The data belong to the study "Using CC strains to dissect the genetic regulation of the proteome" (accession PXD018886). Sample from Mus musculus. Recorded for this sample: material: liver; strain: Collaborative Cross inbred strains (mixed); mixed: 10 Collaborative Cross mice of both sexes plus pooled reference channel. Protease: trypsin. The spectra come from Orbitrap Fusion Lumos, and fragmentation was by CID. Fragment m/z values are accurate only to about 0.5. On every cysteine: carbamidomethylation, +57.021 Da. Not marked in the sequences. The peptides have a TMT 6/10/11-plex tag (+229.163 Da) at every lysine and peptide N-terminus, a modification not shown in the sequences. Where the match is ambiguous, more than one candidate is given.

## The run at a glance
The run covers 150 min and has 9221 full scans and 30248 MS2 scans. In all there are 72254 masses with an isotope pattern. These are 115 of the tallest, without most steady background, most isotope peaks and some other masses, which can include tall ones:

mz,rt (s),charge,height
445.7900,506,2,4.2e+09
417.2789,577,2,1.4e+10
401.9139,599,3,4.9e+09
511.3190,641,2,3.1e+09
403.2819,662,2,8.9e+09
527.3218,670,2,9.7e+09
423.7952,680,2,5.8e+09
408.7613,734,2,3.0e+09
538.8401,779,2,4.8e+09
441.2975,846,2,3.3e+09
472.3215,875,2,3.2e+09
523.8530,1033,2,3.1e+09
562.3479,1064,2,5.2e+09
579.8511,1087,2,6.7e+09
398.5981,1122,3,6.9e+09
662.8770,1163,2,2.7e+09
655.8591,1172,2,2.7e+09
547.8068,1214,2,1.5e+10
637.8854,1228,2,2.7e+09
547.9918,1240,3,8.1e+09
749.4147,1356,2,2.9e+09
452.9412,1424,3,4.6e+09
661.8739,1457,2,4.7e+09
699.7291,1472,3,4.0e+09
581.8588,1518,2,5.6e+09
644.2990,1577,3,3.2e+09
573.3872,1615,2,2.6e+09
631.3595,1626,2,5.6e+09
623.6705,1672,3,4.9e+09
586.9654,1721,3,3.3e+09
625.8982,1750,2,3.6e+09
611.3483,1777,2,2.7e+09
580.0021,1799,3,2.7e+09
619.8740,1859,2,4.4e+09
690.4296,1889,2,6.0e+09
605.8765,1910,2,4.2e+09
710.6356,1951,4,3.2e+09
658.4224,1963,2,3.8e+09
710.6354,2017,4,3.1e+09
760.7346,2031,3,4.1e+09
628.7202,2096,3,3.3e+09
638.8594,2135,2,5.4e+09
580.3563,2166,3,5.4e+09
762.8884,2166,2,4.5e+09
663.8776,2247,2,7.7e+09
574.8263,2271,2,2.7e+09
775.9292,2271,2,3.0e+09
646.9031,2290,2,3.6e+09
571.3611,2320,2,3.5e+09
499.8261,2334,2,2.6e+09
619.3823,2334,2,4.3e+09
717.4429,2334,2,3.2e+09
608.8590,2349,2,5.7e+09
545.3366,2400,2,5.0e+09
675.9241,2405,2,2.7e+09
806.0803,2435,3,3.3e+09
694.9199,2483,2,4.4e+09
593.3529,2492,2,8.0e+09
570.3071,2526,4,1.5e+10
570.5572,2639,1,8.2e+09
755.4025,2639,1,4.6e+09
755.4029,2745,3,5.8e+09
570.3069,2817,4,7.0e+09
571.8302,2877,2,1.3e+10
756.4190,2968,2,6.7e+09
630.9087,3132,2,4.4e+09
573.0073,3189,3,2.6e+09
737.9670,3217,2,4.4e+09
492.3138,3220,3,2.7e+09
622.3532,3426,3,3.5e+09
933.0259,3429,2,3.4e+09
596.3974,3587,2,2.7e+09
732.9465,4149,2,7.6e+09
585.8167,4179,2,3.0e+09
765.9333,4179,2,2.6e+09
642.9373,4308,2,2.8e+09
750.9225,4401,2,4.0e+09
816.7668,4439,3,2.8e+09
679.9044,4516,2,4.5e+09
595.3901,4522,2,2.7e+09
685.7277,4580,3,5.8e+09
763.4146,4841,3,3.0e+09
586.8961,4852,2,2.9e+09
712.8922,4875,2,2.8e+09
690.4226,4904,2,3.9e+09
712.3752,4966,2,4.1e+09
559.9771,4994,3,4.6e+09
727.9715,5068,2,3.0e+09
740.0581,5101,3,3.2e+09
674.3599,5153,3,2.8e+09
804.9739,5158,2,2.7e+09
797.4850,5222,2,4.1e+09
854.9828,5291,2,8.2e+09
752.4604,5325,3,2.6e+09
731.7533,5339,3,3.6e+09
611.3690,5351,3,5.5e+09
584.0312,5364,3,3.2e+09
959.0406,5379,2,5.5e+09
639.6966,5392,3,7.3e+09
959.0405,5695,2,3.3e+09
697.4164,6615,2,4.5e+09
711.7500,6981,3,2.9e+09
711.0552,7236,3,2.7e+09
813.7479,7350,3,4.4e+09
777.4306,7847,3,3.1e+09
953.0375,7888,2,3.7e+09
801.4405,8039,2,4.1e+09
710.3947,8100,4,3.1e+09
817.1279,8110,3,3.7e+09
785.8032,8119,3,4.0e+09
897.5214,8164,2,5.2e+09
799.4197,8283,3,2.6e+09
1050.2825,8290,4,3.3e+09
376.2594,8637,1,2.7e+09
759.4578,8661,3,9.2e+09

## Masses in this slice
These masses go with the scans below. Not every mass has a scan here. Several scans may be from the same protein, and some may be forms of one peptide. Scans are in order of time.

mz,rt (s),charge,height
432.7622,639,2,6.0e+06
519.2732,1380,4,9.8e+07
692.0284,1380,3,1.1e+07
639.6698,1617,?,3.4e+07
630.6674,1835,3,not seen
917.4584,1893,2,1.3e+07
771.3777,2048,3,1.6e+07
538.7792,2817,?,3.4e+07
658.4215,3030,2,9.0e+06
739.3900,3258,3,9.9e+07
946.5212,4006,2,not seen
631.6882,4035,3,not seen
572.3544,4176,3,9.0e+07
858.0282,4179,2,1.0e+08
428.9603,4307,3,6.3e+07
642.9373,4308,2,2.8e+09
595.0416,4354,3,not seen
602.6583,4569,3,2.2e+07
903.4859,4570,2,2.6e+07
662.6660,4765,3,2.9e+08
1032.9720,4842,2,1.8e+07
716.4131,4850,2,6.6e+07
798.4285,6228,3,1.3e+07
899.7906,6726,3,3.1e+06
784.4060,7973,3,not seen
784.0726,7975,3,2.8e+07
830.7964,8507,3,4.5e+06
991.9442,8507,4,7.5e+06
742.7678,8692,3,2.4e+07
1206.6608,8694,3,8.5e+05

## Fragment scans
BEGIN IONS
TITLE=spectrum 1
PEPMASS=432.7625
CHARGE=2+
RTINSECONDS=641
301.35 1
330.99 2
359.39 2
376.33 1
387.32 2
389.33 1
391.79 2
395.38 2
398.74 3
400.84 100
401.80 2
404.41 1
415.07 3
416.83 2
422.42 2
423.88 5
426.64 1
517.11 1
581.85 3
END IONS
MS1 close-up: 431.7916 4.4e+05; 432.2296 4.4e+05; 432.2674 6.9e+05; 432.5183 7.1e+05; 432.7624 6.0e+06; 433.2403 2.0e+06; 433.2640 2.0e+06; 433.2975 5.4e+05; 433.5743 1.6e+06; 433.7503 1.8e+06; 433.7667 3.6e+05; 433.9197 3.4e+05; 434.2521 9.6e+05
Peptide call: no peptide assigned

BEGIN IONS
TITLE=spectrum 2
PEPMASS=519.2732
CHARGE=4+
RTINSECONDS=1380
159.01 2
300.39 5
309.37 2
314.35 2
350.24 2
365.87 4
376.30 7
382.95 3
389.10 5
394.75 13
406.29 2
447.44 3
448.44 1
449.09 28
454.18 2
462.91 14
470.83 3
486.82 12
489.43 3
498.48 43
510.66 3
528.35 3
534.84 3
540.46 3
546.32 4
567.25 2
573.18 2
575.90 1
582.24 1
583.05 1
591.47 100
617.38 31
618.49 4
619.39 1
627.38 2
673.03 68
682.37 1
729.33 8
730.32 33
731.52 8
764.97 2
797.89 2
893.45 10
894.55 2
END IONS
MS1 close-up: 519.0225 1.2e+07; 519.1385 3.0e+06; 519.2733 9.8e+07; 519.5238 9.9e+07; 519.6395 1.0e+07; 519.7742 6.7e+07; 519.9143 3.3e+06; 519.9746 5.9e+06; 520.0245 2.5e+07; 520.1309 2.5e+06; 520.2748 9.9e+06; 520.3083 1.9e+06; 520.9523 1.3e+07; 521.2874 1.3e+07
Peptide call: AGSTALYWACHGGHK
P(correct): 99%
From: Osteoclast-stimulating factor 1 (Ostf1, Q62422)
Peak identities:
- 376.30: y1
- 382.95: y5^2
- 394.75: y8^3
- 447.44: b7^2
- 449.09: y9^3
- 462.91: y6^2
- 486.82: y10^3
- 498.48: y7^2
- 528.35: b4-18
- 540.46: b8^2
- 546.32: b4
- 591.47: y8^2
- 617.38: b5
- 618.49: b5+i
- 673.03: y9^2
- 729.33: y10^2
- 730.32: b6
- 893.45: b7
- 894.55: b7+i

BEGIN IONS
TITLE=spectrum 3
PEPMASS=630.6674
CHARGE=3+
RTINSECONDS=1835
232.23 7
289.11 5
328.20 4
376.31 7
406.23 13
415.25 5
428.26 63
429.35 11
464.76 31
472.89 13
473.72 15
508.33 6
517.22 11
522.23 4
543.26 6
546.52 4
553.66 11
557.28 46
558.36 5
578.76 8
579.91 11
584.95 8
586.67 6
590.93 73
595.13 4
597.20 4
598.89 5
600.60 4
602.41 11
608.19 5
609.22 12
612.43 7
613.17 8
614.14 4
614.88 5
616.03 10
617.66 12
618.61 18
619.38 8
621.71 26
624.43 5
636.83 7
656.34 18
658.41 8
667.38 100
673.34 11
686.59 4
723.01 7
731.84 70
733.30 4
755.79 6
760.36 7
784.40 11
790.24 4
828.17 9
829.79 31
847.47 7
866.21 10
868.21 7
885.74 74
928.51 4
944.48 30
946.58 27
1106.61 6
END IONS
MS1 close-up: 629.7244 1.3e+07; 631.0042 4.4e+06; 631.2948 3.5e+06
Peptide call: ALTSASSVCQVEPVGR
P(correct): 99%
From: DnaJ homolog subfamily C member 2 (Dnajc2, P54103)
Peak identities:
- 232.23: y2
- 428.26: y4
- 429.35: y4+i
- 464.76: b8-18^2
- 472.89: y8^2
- 473.72: b8^2
- 522.23: y9^2
- 553.66: b9^2
- 557.28: y5
- 558.36: y5+i
- 602.41: b4
- 617.66: b10^2
- 656.34: y6
- 658.41: b11-18^2
- 667.38: b11^2
- 673.34: b5
- 731.84: b12^2
- 760.36: b6
- 784.40: y7
- 829.79: b14^2
- 847.47: b7
- 928.51: b8-18
- 944.48: y8
- 946.58: b8
- 1106.61: b9

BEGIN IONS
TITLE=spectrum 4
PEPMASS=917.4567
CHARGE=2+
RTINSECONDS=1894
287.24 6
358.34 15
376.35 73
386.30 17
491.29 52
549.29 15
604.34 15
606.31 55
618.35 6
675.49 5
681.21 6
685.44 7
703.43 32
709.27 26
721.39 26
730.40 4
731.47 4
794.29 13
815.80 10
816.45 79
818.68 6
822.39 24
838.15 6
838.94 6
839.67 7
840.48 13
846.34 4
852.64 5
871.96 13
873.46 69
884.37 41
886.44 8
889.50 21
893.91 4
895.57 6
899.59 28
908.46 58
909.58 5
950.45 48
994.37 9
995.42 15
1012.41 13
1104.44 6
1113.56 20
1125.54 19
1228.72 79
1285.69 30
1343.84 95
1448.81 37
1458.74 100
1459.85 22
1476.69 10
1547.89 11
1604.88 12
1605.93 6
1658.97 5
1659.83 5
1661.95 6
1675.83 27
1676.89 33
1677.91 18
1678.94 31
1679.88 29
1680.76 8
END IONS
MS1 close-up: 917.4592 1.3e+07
Peptide call: GVYCLQYDDDK
P(correct): 99%
From: F-box/WD repeat-containing protein 11 (Fbxw11, Q5SRY7)
Peak identities:
- 287.24: b1
- 358.34: a2 or y1-18
- 376.35: y1
- 386.30: b2
- 491.29: y2
- 549.29: b3
- 606.31: y3
- 681.21: a4
- 709.27: b4
- 721.39: y4
- 822.39: b5
- 884.37: y5
- 908.46: parent-18^2
- 950.45: b6
- 994.37: y6-18
- 995.42: y6-17
- 1012.41: y6
- 1113.56: b7
- 1125.54: y7
- 1228.72: b8
- 1285.69: y8
- 1343.84: b9
- 1448.81: y9
- 1458.74: b10
- 1459.85: b10+i
- 1547.89: y10

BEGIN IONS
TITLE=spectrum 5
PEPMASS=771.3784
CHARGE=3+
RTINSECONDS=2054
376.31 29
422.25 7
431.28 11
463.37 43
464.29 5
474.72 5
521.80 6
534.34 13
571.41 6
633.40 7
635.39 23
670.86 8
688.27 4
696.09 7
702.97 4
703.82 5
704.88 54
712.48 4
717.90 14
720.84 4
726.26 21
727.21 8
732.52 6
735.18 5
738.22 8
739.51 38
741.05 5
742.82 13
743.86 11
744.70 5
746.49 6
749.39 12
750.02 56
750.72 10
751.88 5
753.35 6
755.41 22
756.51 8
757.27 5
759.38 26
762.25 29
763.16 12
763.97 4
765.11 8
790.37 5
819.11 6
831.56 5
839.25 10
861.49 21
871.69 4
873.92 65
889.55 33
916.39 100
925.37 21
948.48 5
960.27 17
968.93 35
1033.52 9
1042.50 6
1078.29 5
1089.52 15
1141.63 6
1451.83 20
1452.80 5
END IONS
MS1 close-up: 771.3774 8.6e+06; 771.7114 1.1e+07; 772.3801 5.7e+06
Peptide call: YYYAVAECDSPETASK
P(correct): 99%
From: ESF1 homolog (Esf1, Q3V1V3)
Peak identities:
- 376.31: y1
- 431.28: y6^2
- 463.37: y2
- 464.29: y2+i
- 474.72: y7^2
- 534.34: y3
- 635.39: y4
- 712.48: y11^2
- 726.26: b10^2
- 746.49: y5-18
- 762.25: y12^2
- 790.37: b4
- 839.25: b12^2
- 861.49: y6
- 889.55: b5
- 916.39: b14-18^2
- 925.37: b14^2
- 948.48: y7
- 968.93: b15^2
- 1089.52: b7

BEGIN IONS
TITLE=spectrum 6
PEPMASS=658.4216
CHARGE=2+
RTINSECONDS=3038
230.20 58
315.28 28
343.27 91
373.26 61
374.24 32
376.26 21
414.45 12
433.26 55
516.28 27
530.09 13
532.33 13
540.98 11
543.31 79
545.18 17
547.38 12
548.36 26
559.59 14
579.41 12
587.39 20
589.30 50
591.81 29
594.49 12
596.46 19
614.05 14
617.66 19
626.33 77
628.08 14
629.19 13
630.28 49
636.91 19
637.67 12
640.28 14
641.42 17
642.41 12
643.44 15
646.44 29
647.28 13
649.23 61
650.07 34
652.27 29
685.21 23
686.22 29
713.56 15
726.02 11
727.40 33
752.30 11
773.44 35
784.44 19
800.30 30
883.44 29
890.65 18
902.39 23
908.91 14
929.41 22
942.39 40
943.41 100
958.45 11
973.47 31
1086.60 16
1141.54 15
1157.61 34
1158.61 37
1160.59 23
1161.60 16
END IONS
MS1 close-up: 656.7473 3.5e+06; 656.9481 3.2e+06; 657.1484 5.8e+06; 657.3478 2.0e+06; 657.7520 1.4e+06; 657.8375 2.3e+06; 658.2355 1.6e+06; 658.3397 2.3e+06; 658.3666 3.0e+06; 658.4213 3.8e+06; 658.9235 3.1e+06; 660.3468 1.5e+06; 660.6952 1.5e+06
Peptide call: IAELAGVGK
P(correct): 99%
From: FAD-dependent oxidoreductase domain-containing protein 1 (Foxred1, Q3TQB2)
Peak identities:
- 315.28: a1
- 343.27: b1
- 376.26: y1
- 433.26: y2
- 532.33: y3
- 543.31: b3
- 589.30: y4
- 649.23: parent-18^2
- 727.40: b5
- 773.44: y6
- 784.44: b6
- 883.44: b7
- 902.39: y7
- 973.47: y8

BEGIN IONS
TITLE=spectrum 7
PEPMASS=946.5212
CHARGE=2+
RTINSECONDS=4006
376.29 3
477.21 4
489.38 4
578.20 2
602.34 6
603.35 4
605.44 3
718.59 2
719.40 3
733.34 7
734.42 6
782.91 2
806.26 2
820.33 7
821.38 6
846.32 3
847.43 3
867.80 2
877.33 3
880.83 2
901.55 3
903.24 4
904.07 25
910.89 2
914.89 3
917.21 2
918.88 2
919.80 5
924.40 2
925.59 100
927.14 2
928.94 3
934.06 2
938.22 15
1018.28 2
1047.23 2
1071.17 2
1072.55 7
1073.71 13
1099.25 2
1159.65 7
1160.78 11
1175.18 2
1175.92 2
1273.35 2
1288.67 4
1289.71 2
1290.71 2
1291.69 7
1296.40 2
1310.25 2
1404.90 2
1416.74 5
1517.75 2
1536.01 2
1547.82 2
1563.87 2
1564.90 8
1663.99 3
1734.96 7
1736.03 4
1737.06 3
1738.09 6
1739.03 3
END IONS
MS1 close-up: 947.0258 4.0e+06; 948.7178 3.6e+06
Peptide call: VCLMSPEQLQTK
P(correct): 99%
From: FAD-dependent oxidoreductase domain-containing protein 1 (Foxred1, Q3TQB2)
Peak identities:
- 376.29: y1
- 477.21: y2
- 602.34: b3
- 605.44: y3
- 733.34: b4
- 820.33: b5
- 938.22: parent-17^2
- 1072.55: y7
- 1159.65: y8
- 1290.71: y9

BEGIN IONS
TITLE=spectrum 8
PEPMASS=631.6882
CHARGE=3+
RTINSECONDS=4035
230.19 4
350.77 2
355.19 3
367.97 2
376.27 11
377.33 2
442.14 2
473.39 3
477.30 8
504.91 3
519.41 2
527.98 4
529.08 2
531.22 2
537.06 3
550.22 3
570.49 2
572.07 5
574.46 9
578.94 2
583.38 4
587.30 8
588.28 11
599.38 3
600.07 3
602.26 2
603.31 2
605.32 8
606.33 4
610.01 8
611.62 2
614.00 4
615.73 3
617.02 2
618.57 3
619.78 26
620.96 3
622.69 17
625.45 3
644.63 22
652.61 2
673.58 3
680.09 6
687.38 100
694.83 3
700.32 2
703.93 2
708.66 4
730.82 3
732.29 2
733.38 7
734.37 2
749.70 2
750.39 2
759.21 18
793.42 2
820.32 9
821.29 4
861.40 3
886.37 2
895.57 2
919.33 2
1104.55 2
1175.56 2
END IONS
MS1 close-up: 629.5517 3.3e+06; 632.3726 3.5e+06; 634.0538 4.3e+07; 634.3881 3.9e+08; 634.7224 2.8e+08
Peptide call: VCLMSPEQLQTK with an M+1 precursor
P(correct): 95%
From: FAD-dependent oxidoreductase domain-containing protein 1 (Foxred1, Q3TQB2)
Peak identities:
- 376.27: y1
- 377.33: y1+i
- 477.30: y2
- 574.46: a3
- 588.28: b8^2 or y3-17
- 602.26: b3
- 605.32: y3
- 606.33: y3+i
- 644.63: b9^2
- 733.38: b4
- 734.37: b4+i
- 759.21: b11^2
- 820.32: b5
- 821.29: b5+i

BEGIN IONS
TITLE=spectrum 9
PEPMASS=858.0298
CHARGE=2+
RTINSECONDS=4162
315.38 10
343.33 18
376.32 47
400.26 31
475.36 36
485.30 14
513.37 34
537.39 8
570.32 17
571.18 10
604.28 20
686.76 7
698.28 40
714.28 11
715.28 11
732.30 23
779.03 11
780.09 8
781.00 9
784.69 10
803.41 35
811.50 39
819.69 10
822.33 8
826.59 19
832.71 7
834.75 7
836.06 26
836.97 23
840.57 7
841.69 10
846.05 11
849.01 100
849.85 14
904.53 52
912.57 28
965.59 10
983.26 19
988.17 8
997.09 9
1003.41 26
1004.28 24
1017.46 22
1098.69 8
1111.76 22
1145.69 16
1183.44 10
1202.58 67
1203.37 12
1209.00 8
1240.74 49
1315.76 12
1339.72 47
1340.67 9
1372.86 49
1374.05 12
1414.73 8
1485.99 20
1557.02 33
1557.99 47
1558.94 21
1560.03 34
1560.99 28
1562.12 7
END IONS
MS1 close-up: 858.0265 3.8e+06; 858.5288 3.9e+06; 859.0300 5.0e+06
Peptide call: LGIGQLTAQEVK
P(correct): 99%
From: LETM1 domain-containing protein 1 (Letmd1, Q924L1)
Peak identities:
- 315.38: a1
- 343.33: b1
- 376.32: y1
- 400.26: b2
- 475.36: y2
- 485.30: a3
- 513.37: b3
- 570.32: b4
- 604.28: y3
- 686.76: y11^2
- 698.28: b5
- 732.30: y4
- 803.41: y5
- 811.50: b6
- 849.01: parent-18^2
- 904.53: y6
- 912.57: b7
- 965.59: b8-18
- 1017.46: y7
- 1111.76: b9
- 1145.69: y8
- 1202.58: y9
- 1240.74: b10
- 1315.76: y10
- 1339.72: b11
- 1340.67: b11+i
- 1372.86: y11
- 1374.05: y11+i

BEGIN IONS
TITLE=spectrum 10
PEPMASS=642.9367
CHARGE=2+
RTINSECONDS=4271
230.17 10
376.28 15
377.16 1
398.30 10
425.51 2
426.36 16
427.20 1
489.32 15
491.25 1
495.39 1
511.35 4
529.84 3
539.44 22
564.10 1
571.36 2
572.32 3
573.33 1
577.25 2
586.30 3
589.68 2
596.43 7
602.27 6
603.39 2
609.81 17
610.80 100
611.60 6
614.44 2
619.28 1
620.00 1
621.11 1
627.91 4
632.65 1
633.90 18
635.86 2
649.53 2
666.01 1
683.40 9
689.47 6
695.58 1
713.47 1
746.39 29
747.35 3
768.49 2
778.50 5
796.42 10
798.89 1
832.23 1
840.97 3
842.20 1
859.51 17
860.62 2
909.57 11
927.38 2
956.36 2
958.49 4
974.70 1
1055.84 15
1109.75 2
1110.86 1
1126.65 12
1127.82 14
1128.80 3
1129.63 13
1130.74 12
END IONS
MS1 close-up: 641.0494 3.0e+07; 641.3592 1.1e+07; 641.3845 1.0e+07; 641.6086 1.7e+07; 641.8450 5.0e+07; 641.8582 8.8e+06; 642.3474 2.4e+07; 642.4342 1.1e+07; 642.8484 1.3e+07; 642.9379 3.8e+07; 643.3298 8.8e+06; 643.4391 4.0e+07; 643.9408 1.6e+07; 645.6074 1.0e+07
Peptide call: PVLGSIIK
P(correct): 90%
Peak identities:
- 376.28: y1
- 377.16: y1+i
- 398.30: a2
- 426.36: b2
- 427.20: b2+i
- 489.32: y2
- 511.35: a3
- 539.44: b3
- 596.43: b4
- 602.27: y3
- 603.39: y3+i
- 633.90: parent-18^2
- 683.40: b5
- 689.47: y4
- 746.39: y5
- 747.35: y5+i
- 778.50: b6-18
- 796.42: b6
- 859.51: y6
- 860.62: y6+i
- 909.57: b7
- 958.49: y7

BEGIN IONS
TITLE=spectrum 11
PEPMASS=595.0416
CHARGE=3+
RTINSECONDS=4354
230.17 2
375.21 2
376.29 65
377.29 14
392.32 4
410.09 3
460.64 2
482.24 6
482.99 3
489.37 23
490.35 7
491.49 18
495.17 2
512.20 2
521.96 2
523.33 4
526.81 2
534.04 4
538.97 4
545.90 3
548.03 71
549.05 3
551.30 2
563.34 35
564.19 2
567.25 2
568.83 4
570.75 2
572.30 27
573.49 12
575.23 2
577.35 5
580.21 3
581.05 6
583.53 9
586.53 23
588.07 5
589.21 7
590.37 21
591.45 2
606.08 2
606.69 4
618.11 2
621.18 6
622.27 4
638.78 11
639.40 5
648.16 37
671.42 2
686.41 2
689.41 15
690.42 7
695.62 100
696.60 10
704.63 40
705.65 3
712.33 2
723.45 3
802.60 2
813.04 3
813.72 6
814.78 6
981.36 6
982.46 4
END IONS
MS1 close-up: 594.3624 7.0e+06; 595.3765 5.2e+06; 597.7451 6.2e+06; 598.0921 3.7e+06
Peptide call: ATGLPPSQIVTIK
P(correct): 99%
From: Acyl-coenzyme A amino acid N-acyltransferase 1 (Acnat1, A2AKK5) (or a close relative)
Peak identities:
- 376.29: y1
- 377.29: y1+i
- 489.37: y2
- 490.35: y2+i
- 491.49: b8^2
- 548.03: b9^2
- 572.30: b4
- 573.49: b4+i
- 590.37: y3
- 591.45: y3+i
- 638.78: b11-18^2
- 648.16: b11^2
- 689.41: y4
- 690.42: y4+i
- 695.62: b12-18^2
- 704.63: b12^2
- 802.60: y5

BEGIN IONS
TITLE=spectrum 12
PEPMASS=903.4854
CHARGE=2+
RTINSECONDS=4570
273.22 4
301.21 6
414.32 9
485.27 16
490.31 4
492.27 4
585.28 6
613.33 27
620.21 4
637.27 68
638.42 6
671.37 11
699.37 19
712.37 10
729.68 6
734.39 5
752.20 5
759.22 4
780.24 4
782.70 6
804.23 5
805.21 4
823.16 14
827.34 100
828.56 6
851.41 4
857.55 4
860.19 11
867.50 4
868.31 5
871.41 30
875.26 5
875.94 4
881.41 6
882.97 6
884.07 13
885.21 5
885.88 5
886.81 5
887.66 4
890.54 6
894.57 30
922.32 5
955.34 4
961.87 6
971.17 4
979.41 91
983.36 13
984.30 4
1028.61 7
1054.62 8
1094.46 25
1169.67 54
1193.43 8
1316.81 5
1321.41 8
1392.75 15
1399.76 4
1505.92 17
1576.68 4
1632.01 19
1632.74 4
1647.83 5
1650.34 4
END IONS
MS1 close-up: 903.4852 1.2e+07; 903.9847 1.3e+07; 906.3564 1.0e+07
Peptide call: ALAQVDGVADFTVDR
P(correct): 99%
From: Oxygen-dependent coproporphyrinogen-III oxidase, mitochondrial (Cpox, P36552)
Peak identities:
- 273.22: a1
- 301.21: b1
- 414.32: b2
- 485.27: b3
- 585.28: a4
- 613.33: b4
- 620.21: y5-17
- 637.27: y5
- 638.42: y5+i
- 712.37: b5
- 734.39: y6-18
- 752.20: y6
- 823.16: y7
- 827.34: b6
- 867.50: b7-17
- 894.57: parent-18^2
- 922.32: y8
- 979.41: y9
- 983.36: b8
- 984.30: b8+i
- 1054.62: b9
- 1094.46: y10
- 1169.67: b10
- 1193.43: y11
- 1316.81: b11
- 1392.75: y13
- 1399.76: b12-18
- 1505.92: y14
- 1632.01: b14

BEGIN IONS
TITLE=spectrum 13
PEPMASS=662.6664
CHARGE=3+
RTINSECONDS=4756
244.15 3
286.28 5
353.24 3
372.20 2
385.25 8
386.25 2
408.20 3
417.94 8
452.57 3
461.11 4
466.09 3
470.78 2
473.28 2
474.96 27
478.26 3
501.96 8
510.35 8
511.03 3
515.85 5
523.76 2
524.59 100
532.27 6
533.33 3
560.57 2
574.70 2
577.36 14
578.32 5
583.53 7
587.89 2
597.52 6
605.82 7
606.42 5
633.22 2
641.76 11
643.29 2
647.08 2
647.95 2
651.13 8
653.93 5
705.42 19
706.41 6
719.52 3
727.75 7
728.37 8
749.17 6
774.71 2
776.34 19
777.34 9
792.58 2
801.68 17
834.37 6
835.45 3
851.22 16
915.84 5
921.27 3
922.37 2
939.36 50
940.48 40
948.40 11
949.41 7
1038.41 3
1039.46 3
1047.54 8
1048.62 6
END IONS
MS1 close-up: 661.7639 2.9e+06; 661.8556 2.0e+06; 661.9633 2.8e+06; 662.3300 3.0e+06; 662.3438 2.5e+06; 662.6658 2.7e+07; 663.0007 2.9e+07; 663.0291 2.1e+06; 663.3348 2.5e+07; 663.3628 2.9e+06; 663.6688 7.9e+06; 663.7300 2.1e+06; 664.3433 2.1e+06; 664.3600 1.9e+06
Peptide call: TFVQENVYDEFVE[Dehydrated]R
P(correct): 85%
From: Aldehyde dehydrogenase, mitochondrial (Aldh2, P47738)
Peak identities:
- 385.25: y3
- 386.25: y3+i
- 417.94: b5^2
- 474.96: b6^2
- 478.26: b2
- 524.59: b7^2
- 532.27: y4
- 533.33: y4+i
- 577.36: b3
- 578.32: b3+i
- 605.82: b8^2
- 641.76: y10^2
- 643.29: y5-18
- 705.42: b4 or y11^2
- 776.34: y6
- 777.34: y6+i
- 801.68: b11^2
- 834.37: b5
- 835.45: b5+i
- 851.22: b12^2
- 939.36: y7
- 948.40: b6
- 949.41: b6+i
- 1038.41: y8
- 1047.54: b7
- 1048.62: b7+i

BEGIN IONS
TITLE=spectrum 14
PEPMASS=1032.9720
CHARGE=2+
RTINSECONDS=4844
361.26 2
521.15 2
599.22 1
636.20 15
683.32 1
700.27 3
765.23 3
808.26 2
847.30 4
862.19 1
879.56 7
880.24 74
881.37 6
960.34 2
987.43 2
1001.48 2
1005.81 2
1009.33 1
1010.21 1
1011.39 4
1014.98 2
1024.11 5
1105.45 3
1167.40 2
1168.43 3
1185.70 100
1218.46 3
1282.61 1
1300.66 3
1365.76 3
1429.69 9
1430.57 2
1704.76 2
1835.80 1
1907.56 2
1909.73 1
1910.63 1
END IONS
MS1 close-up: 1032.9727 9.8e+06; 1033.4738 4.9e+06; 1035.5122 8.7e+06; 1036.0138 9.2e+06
Peptide call: MCDEDPQLFTYNFR
P(correct): 99%
From: Dimethyladenosine transferase 1, mitochondrial (Tfb1m, Q8JZM0)
Peak identities:
- 599.22: y4
- 636.20: b3
- 700.27: y5
- 765.23: b4
- 847.30: y6
- 880.24: b5
- 881.37: b5+i
- 1024.11: parent-18^2
- 1105.45: b7
- 1168.43: y9-17
- 1185.70: y9
- 1218.46: b8
- 1282.61: y10-18
- 1300.66: y10
- 1365.76: b9
- 1429.69: y11
- 1430.57: y11+i

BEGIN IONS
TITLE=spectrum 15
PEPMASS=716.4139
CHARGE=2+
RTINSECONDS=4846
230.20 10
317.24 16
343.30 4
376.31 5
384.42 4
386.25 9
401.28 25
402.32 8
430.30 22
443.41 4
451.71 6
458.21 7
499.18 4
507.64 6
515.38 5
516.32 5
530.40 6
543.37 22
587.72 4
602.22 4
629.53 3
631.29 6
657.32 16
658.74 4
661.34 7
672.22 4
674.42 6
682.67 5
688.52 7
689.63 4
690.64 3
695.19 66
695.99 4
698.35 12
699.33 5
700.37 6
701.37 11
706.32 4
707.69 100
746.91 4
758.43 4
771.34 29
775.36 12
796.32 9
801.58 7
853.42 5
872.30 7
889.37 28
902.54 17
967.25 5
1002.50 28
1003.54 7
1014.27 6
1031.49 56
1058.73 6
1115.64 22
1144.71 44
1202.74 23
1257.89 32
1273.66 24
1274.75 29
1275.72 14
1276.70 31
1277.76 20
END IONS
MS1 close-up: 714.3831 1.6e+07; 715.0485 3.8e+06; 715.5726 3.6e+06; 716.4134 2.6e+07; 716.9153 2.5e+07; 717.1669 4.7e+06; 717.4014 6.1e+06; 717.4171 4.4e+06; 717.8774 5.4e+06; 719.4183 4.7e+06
Peptide call: SLLNNMELIR
P(correct): 99%
From: Electrogenic aspartate/glutamate antiporter SLC25A13, mitochondrial (Slc25a13, Q9QXX4)
Peak identities:
- 317.24: b1
- 401.28: y3
- 430.30: b2
- 515.38: a3
- 530.40: y4
- 543.37: b3
- 657.32: b4
- 661.34: y5
- 707.69: parent-18^2
- 758.43: y6-17
- 771.34: b5
- 775.36: y6
- 889.37: y7
- 902.54: b6
- 1002.50: y8
- 1031.49: b7
- 1115.64: y9
- 1144.71: b8
- 1257.89: b9

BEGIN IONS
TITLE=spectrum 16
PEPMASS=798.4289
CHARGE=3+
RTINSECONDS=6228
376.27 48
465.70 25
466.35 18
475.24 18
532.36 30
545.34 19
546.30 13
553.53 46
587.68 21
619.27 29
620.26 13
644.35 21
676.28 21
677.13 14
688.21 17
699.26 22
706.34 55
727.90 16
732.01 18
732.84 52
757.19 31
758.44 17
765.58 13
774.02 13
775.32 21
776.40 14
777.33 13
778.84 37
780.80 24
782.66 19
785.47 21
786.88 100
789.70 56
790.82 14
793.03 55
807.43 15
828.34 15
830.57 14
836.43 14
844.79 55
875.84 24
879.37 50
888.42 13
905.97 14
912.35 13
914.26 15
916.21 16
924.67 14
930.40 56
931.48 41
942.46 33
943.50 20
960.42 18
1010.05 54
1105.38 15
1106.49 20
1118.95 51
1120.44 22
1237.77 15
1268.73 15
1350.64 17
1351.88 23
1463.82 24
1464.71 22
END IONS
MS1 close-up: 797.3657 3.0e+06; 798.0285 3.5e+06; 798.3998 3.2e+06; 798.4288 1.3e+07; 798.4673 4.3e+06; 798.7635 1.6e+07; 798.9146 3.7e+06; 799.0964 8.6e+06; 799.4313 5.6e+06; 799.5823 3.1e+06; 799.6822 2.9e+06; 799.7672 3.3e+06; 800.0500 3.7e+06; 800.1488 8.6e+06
Peptide call: WEVIANYMNIHSSSGVK
P(correct): 99%
From: DnaJ homolog subfamily C member 2 (Dnajc2, P54103)
Peak identities:
- 376.27: y1
- 465.70: y7^2
- 475.24: y2
- 532.36: y3
- 545.34: b2
- 619.27: y4
- 620.26: y4+i
- 644.35: b3
- 676.28: b9^2
- 706.34: y5
- 732.84: b10^2
- 757.19: b4
- 828.34: b5
- 844.79: b12^2
- 875.84: y14^2
- 888.42: b13^2
- 912.35: y7-18
- 930.40: y7
- 942.46: b6
- 943.50: b6+i
- 960.42: b15^2
- 1105.38: b7
- 1350.64: b9
- 1463.82: b10
- 1464.71: b10+i

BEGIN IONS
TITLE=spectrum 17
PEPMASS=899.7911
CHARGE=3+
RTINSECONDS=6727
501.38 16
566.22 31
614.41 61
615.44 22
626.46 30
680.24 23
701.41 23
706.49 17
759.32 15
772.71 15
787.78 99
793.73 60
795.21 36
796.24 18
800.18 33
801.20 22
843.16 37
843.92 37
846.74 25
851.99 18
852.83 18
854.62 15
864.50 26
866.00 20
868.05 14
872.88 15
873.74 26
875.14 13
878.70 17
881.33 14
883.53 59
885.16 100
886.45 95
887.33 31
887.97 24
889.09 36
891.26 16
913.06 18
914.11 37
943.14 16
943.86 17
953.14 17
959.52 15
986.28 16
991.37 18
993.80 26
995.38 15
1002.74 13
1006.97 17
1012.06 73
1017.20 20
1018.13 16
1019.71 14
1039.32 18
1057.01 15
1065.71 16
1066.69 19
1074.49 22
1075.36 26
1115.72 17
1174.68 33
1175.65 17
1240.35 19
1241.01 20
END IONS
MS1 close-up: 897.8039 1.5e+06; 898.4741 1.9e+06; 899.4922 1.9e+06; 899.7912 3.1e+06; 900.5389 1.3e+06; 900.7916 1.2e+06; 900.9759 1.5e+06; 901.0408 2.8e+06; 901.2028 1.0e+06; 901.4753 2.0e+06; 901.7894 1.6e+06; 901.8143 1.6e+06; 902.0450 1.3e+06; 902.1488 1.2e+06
Peptide call: TGLIPSNYVAEQAESIDNPLHEA
P(correct): 90%
From: Osteoclast-stimulating factor 1 (Ostf1, Q62422)
Peak identities:
- 501.38: b3
- 566.22: y5
- 614.41: b4
- 615.44: b4+i
- 680.24: y6
- 787.78: b13^2
- 795.21: y7
- 796.24: y7+i
- 843.16: b14-18^2
- 851.99: b14^2
- 886.45: b15-18^2
- 993.80: y18^2
- 995.38: y9
- 1066.69: b18^2
- 1075.36: b8
- 1174.68: b9
- 1175.65: b9+i
- 1240.35: b21^2

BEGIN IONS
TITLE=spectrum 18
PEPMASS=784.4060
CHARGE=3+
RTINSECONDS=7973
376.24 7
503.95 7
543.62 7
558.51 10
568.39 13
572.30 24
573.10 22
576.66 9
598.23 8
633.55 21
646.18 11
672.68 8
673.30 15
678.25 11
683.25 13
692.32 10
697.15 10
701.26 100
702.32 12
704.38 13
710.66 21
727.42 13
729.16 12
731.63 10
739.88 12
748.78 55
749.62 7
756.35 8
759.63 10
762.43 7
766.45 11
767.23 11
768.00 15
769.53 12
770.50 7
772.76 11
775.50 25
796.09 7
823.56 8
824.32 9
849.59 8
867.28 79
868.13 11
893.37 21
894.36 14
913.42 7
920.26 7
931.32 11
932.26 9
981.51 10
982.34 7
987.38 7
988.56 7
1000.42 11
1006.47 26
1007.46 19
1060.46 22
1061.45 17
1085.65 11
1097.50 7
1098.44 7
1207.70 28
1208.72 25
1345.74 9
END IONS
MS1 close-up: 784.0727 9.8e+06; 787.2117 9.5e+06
Peptide call: VSSFENLHFENLWETLR with an M+1 precursor
P(correct): 98%
From: DNA helicase B (Helb, Q6NVF4)
Peak identities:
- 572.30: b8^2
- 673.30: y10^2
- 701.26: b10-18^2
- 704.38: y5
- 767.23: b11^2
- 824.32: b12^2
- 893.37: b6
- 894.36: b6+i
- 913.42: y7-18
- 931.32: y7
- 981.51: b14^2
- 1006.47: b7
- 1007.46: b7+i
- 1060.46: y8
- 1061.45: y8+i
- 1207.70: y9
- 1208.72: y9+i

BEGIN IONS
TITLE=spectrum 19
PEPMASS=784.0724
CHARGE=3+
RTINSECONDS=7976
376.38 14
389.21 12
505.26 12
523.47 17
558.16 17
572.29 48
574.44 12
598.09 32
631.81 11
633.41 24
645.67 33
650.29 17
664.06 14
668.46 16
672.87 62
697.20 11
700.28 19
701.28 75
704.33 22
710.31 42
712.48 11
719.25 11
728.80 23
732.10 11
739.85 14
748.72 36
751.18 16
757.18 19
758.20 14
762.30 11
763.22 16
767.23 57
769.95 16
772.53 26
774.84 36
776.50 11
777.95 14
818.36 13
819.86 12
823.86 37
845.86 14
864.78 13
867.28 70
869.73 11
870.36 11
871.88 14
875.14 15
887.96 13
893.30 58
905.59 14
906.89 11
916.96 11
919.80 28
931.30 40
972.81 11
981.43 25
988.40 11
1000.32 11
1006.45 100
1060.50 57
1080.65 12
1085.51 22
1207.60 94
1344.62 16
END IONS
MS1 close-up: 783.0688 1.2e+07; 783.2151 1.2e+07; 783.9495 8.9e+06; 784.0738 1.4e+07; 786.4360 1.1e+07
Peptide call: VSSFENLHFENLWETLR
P(correct): 99%
From: DNA helicase B (Helb, Q6NVF4)
Peak identities:
- 389.21: y3
- 572.29: b8^2
- 645.67: b9^2 or y15^3
- 650.29: b4
- 672.87: y10^2
- 701.28: b10-18^2
- 704.33: y5
- 710.31: b10^2
- 767.23: b11^2
- 823.86: b12^2
- 893.30: b6
- 916.96: b13^2
- 931.30: y7
- 981.43: b14^2
- 988.40: b7-18
- 1006.45: b7
- 1060.50: y8
- 1207.60: y9
- 1344.62: y10

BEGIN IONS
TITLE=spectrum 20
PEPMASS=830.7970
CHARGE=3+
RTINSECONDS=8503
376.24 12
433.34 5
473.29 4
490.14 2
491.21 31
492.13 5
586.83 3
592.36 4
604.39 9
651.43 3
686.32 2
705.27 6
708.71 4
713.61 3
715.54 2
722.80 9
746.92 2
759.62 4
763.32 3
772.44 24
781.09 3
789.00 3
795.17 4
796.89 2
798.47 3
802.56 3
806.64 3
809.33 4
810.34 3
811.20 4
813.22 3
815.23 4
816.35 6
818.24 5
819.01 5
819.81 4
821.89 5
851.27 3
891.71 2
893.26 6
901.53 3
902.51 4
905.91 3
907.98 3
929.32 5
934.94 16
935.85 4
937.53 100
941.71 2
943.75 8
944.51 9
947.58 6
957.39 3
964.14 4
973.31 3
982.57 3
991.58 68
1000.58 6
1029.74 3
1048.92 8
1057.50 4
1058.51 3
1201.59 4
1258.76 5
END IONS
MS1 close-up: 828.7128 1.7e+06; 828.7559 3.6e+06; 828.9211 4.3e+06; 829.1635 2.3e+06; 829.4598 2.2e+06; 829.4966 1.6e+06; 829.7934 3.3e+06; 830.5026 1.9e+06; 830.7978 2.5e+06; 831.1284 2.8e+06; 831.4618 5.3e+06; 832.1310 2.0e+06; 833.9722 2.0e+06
Peptide call: ILVCGGDGTVGWVLETIDK
P(correct): 99%
From: Diacylglycerol kinase alpha (Dgka, O88673)
Peak identities:
- 376.24: y1
- 473.29: y2-18
- 491.21: y2
- 492.13: y2+i
- 604.39: y3
- 715.54: b4
- 722.80: b12^2
- 772.44: b5 or b13^2
- 934.94: b16-18^2
- 944.51: b7
- 947.58: y6
- 991.58: b17-18^2
- 1000.58: b17^2
- 1048.92: b18-18^2
- 1201.59: b10
- 1258.76: b11

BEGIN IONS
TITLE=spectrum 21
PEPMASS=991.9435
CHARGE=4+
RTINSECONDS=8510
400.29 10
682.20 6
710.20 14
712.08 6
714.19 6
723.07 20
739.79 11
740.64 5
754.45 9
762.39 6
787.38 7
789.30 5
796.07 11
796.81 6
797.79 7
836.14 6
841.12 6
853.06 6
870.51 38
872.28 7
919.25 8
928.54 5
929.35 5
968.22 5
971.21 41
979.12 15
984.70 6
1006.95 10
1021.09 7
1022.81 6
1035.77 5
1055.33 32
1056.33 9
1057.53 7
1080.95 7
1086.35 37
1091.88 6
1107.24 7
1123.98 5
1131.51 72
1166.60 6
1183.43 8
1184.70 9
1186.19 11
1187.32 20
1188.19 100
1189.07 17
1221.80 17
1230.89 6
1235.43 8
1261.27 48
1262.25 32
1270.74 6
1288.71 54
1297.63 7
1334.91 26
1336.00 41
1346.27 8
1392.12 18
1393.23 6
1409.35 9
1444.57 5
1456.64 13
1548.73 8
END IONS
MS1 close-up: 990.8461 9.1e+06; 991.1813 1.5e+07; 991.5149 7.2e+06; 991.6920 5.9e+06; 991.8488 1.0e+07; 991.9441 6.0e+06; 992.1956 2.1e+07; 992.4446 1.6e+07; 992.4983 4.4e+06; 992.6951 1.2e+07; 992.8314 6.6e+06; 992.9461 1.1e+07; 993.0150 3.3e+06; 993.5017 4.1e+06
Peptide call: IIMSDADMDWAVEQAHFALFFNQGQCCCAGSR
P(correct): 90%
From: Aldehyde dehydrogenase, mitochondrial (Aldh2, P47738)
Peak identities:
- 710.20: y6
- 723.07: y12^2
- 853.06: y14^2
- 870.51: y7
- 1055.33: y9
- 1056.33: y9+i
- 1131.51: b18^2
- 1183.43: y10
- 1221.80: b9
- 1261.27: b20^2
- 1270.74: y22-18^2
- 1297.63: y11
- 1334.91: b21^2
- 1392.12: b22^2
- 1444.57: y12
- 1548.73: b25^2

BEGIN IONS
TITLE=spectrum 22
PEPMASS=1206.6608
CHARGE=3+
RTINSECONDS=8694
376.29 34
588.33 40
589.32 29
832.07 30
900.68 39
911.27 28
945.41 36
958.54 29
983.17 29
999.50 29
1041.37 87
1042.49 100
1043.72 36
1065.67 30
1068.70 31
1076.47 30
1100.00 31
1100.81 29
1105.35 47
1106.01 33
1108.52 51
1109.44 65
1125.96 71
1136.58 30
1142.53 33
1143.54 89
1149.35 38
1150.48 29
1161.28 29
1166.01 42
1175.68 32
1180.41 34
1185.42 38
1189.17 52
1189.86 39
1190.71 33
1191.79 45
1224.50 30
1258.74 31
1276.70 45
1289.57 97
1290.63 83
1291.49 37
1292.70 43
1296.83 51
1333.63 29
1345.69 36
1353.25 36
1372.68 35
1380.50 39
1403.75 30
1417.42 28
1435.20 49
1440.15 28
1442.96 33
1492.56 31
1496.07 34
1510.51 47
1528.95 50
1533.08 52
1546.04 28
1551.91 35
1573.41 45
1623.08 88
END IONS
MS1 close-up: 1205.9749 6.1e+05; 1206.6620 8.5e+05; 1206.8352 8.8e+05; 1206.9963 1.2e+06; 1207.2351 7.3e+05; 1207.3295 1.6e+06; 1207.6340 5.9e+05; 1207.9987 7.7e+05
Peptide call: DGSVPLLAEIFAGGCAGGSQVIFTNPLEIVK
P(correct): 90%
From: Electrogenic aspartate/glutamate antiporter SLC25A13, mitochondrial (Slc25a13, Q9QXX4)
Peak identities:
- 376.29: y1
- 588.33: y3
- 911.27: b7
- 1041.37: y7
- 1108.52: b21^2
- 1142.53: y8
- 1224.50: b10
- 1289.57: y9
- 1290.63: y9+i

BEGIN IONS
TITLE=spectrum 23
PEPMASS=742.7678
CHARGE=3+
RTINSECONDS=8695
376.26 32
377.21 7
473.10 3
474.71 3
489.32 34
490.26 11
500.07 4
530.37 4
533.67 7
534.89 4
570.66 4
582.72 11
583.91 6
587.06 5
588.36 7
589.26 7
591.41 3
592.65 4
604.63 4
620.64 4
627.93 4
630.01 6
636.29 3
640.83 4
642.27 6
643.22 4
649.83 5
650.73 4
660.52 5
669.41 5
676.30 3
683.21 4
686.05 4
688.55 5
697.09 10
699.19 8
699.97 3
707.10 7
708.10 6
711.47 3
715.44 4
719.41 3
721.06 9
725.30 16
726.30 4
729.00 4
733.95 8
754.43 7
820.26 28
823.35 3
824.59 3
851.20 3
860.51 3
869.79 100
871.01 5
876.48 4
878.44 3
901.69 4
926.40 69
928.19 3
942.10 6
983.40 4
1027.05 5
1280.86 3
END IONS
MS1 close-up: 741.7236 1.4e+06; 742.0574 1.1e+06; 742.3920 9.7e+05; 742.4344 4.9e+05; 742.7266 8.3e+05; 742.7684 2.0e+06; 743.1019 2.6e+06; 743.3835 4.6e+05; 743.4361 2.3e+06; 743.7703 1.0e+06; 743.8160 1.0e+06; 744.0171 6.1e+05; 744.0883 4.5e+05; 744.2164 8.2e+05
Peptide call: PYVISYLVDLDMVLK
P(correct): 99%
From: Aldehyde dehydrogenase, mitochondrial (Aldh2, P47738)
Peak identities:
- 376.26: y1
- 377.21: y1+i
- 489.32: y2
- 582.72: b8^2
- 588.36: y3
- 697.09: b10^2
- 820.26: b12^2
- 869.79: b13^2
- 926.40: b14^2

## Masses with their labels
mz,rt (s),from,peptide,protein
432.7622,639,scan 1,unassigned,-
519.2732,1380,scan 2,AGSTALYWACHGGHK,Ostf1
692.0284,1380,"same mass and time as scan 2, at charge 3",AGSTALYWACHGGHK,Ostf1
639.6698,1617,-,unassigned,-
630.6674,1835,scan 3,ALTSASSVCQVEPVGR,Dnajc2
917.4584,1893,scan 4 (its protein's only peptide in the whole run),GVYCLQYDDDK,Fbxw11 (rests on one peptide)
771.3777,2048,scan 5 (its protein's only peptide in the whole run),YYYAVAECDSPETASK,Esf1 (rests on one peptide)
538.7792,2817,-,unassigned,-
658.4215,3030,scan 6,IAELAGVGK,Foxred1
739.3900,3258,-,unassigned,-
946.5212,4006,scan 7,VCLMSPEQLQTK,Foxred1
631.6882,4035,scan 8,VCLMSPEQLQTK with an M+1 precursor,Foxred1
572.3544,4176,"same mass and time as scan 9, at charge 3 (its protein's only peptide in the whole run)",LGIGQLTAQEVK,Letmd1 (rests on one peptide)
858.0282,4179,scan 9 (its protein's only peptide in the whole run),LGIGQLTAQEVK,Letmd1 (rests on one peptide)
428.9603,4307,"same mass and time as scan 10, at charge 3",PVLGSIIK,-
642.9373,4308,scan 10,PVLGSIIK,-
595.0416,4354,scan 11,ATGLPPSQIVTIK,Acnat1 (or a close relative)
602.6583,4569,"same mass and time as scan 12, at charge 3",ALAQVDGVADFTVDR,Cpox
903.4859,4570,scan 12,ALAQVDGVADFTVDR,Cpox
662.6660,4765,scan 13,TFVQENVYDEFVE[Dehydrated]R,Aldh2
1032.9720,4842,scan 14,MCDEDPQLFTYNFR,Tfb1m
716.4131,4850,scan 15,SLLNNMELIR,Slc25a13
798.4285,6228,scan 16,WEVIANYMNIHSSSGVK,Dnajc2
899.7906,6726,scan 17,TGLIPSNYVAEQAESIDNPLHEA,Ostf1
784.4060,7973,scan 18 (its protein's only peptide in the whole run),VSSFENLHFENLWETLR with an M+1 precursor,Helb (rests on one peptide)
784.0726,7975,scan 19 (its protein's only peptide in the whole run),VSSFENLHFENLWETLR,Helb (rests on one peptide)
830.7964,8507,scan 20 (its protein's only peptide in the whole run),ILVCGGDGTVGWVLETIDK,Dgka (rests on one peptide)
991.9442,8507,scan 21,IIMSDADMDWAVEQAHFALFFNQGQCCCAGSR,Aldh2
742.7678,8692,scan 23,PYVISYLVDLDMVLK,Aldh2
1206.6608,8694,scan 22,DGSVPLLAEIFAGGCAGGSQVIFTNPLEIVK,Slc25a13

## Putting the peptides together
- Scans 2 and 17: 2 peptides of Osteoclast-stimulating factor 1 (Ostf1, Q62422). These scans cover residues 58-80 and 105-119 of its 215 residues.
- Scans 3 and 16: 2 peptides of DnaJ homolog subfamily C member 2 (Dnajc2, P54103). These scans cover residues 18-33 and 477-493 of its 621 residues.
- Scans 6, 7 and 8: 2 peptides of FAD-dependent oxidoreductase domain-containing protein 1 (Foxred1, Q3TQB2). These scans cover residues 186-197 and 299-307 of its 487 residues.
- Scans 13, 21 and 23: 3 peptides of Aldehyde dehydrogenase, mitochondrial (Aldh2, P47738). These scans cover residues 132-146 and 295-340 of its 519 residues.
- Scans 15 and 22: 2 peptides of Electrogenic aspartate/glutamate antiporter SLC25A13, mitochondrial (Slc25a13, Q9QXX4). These scans cover residues 225-234 and 424-454 of its 676 residues.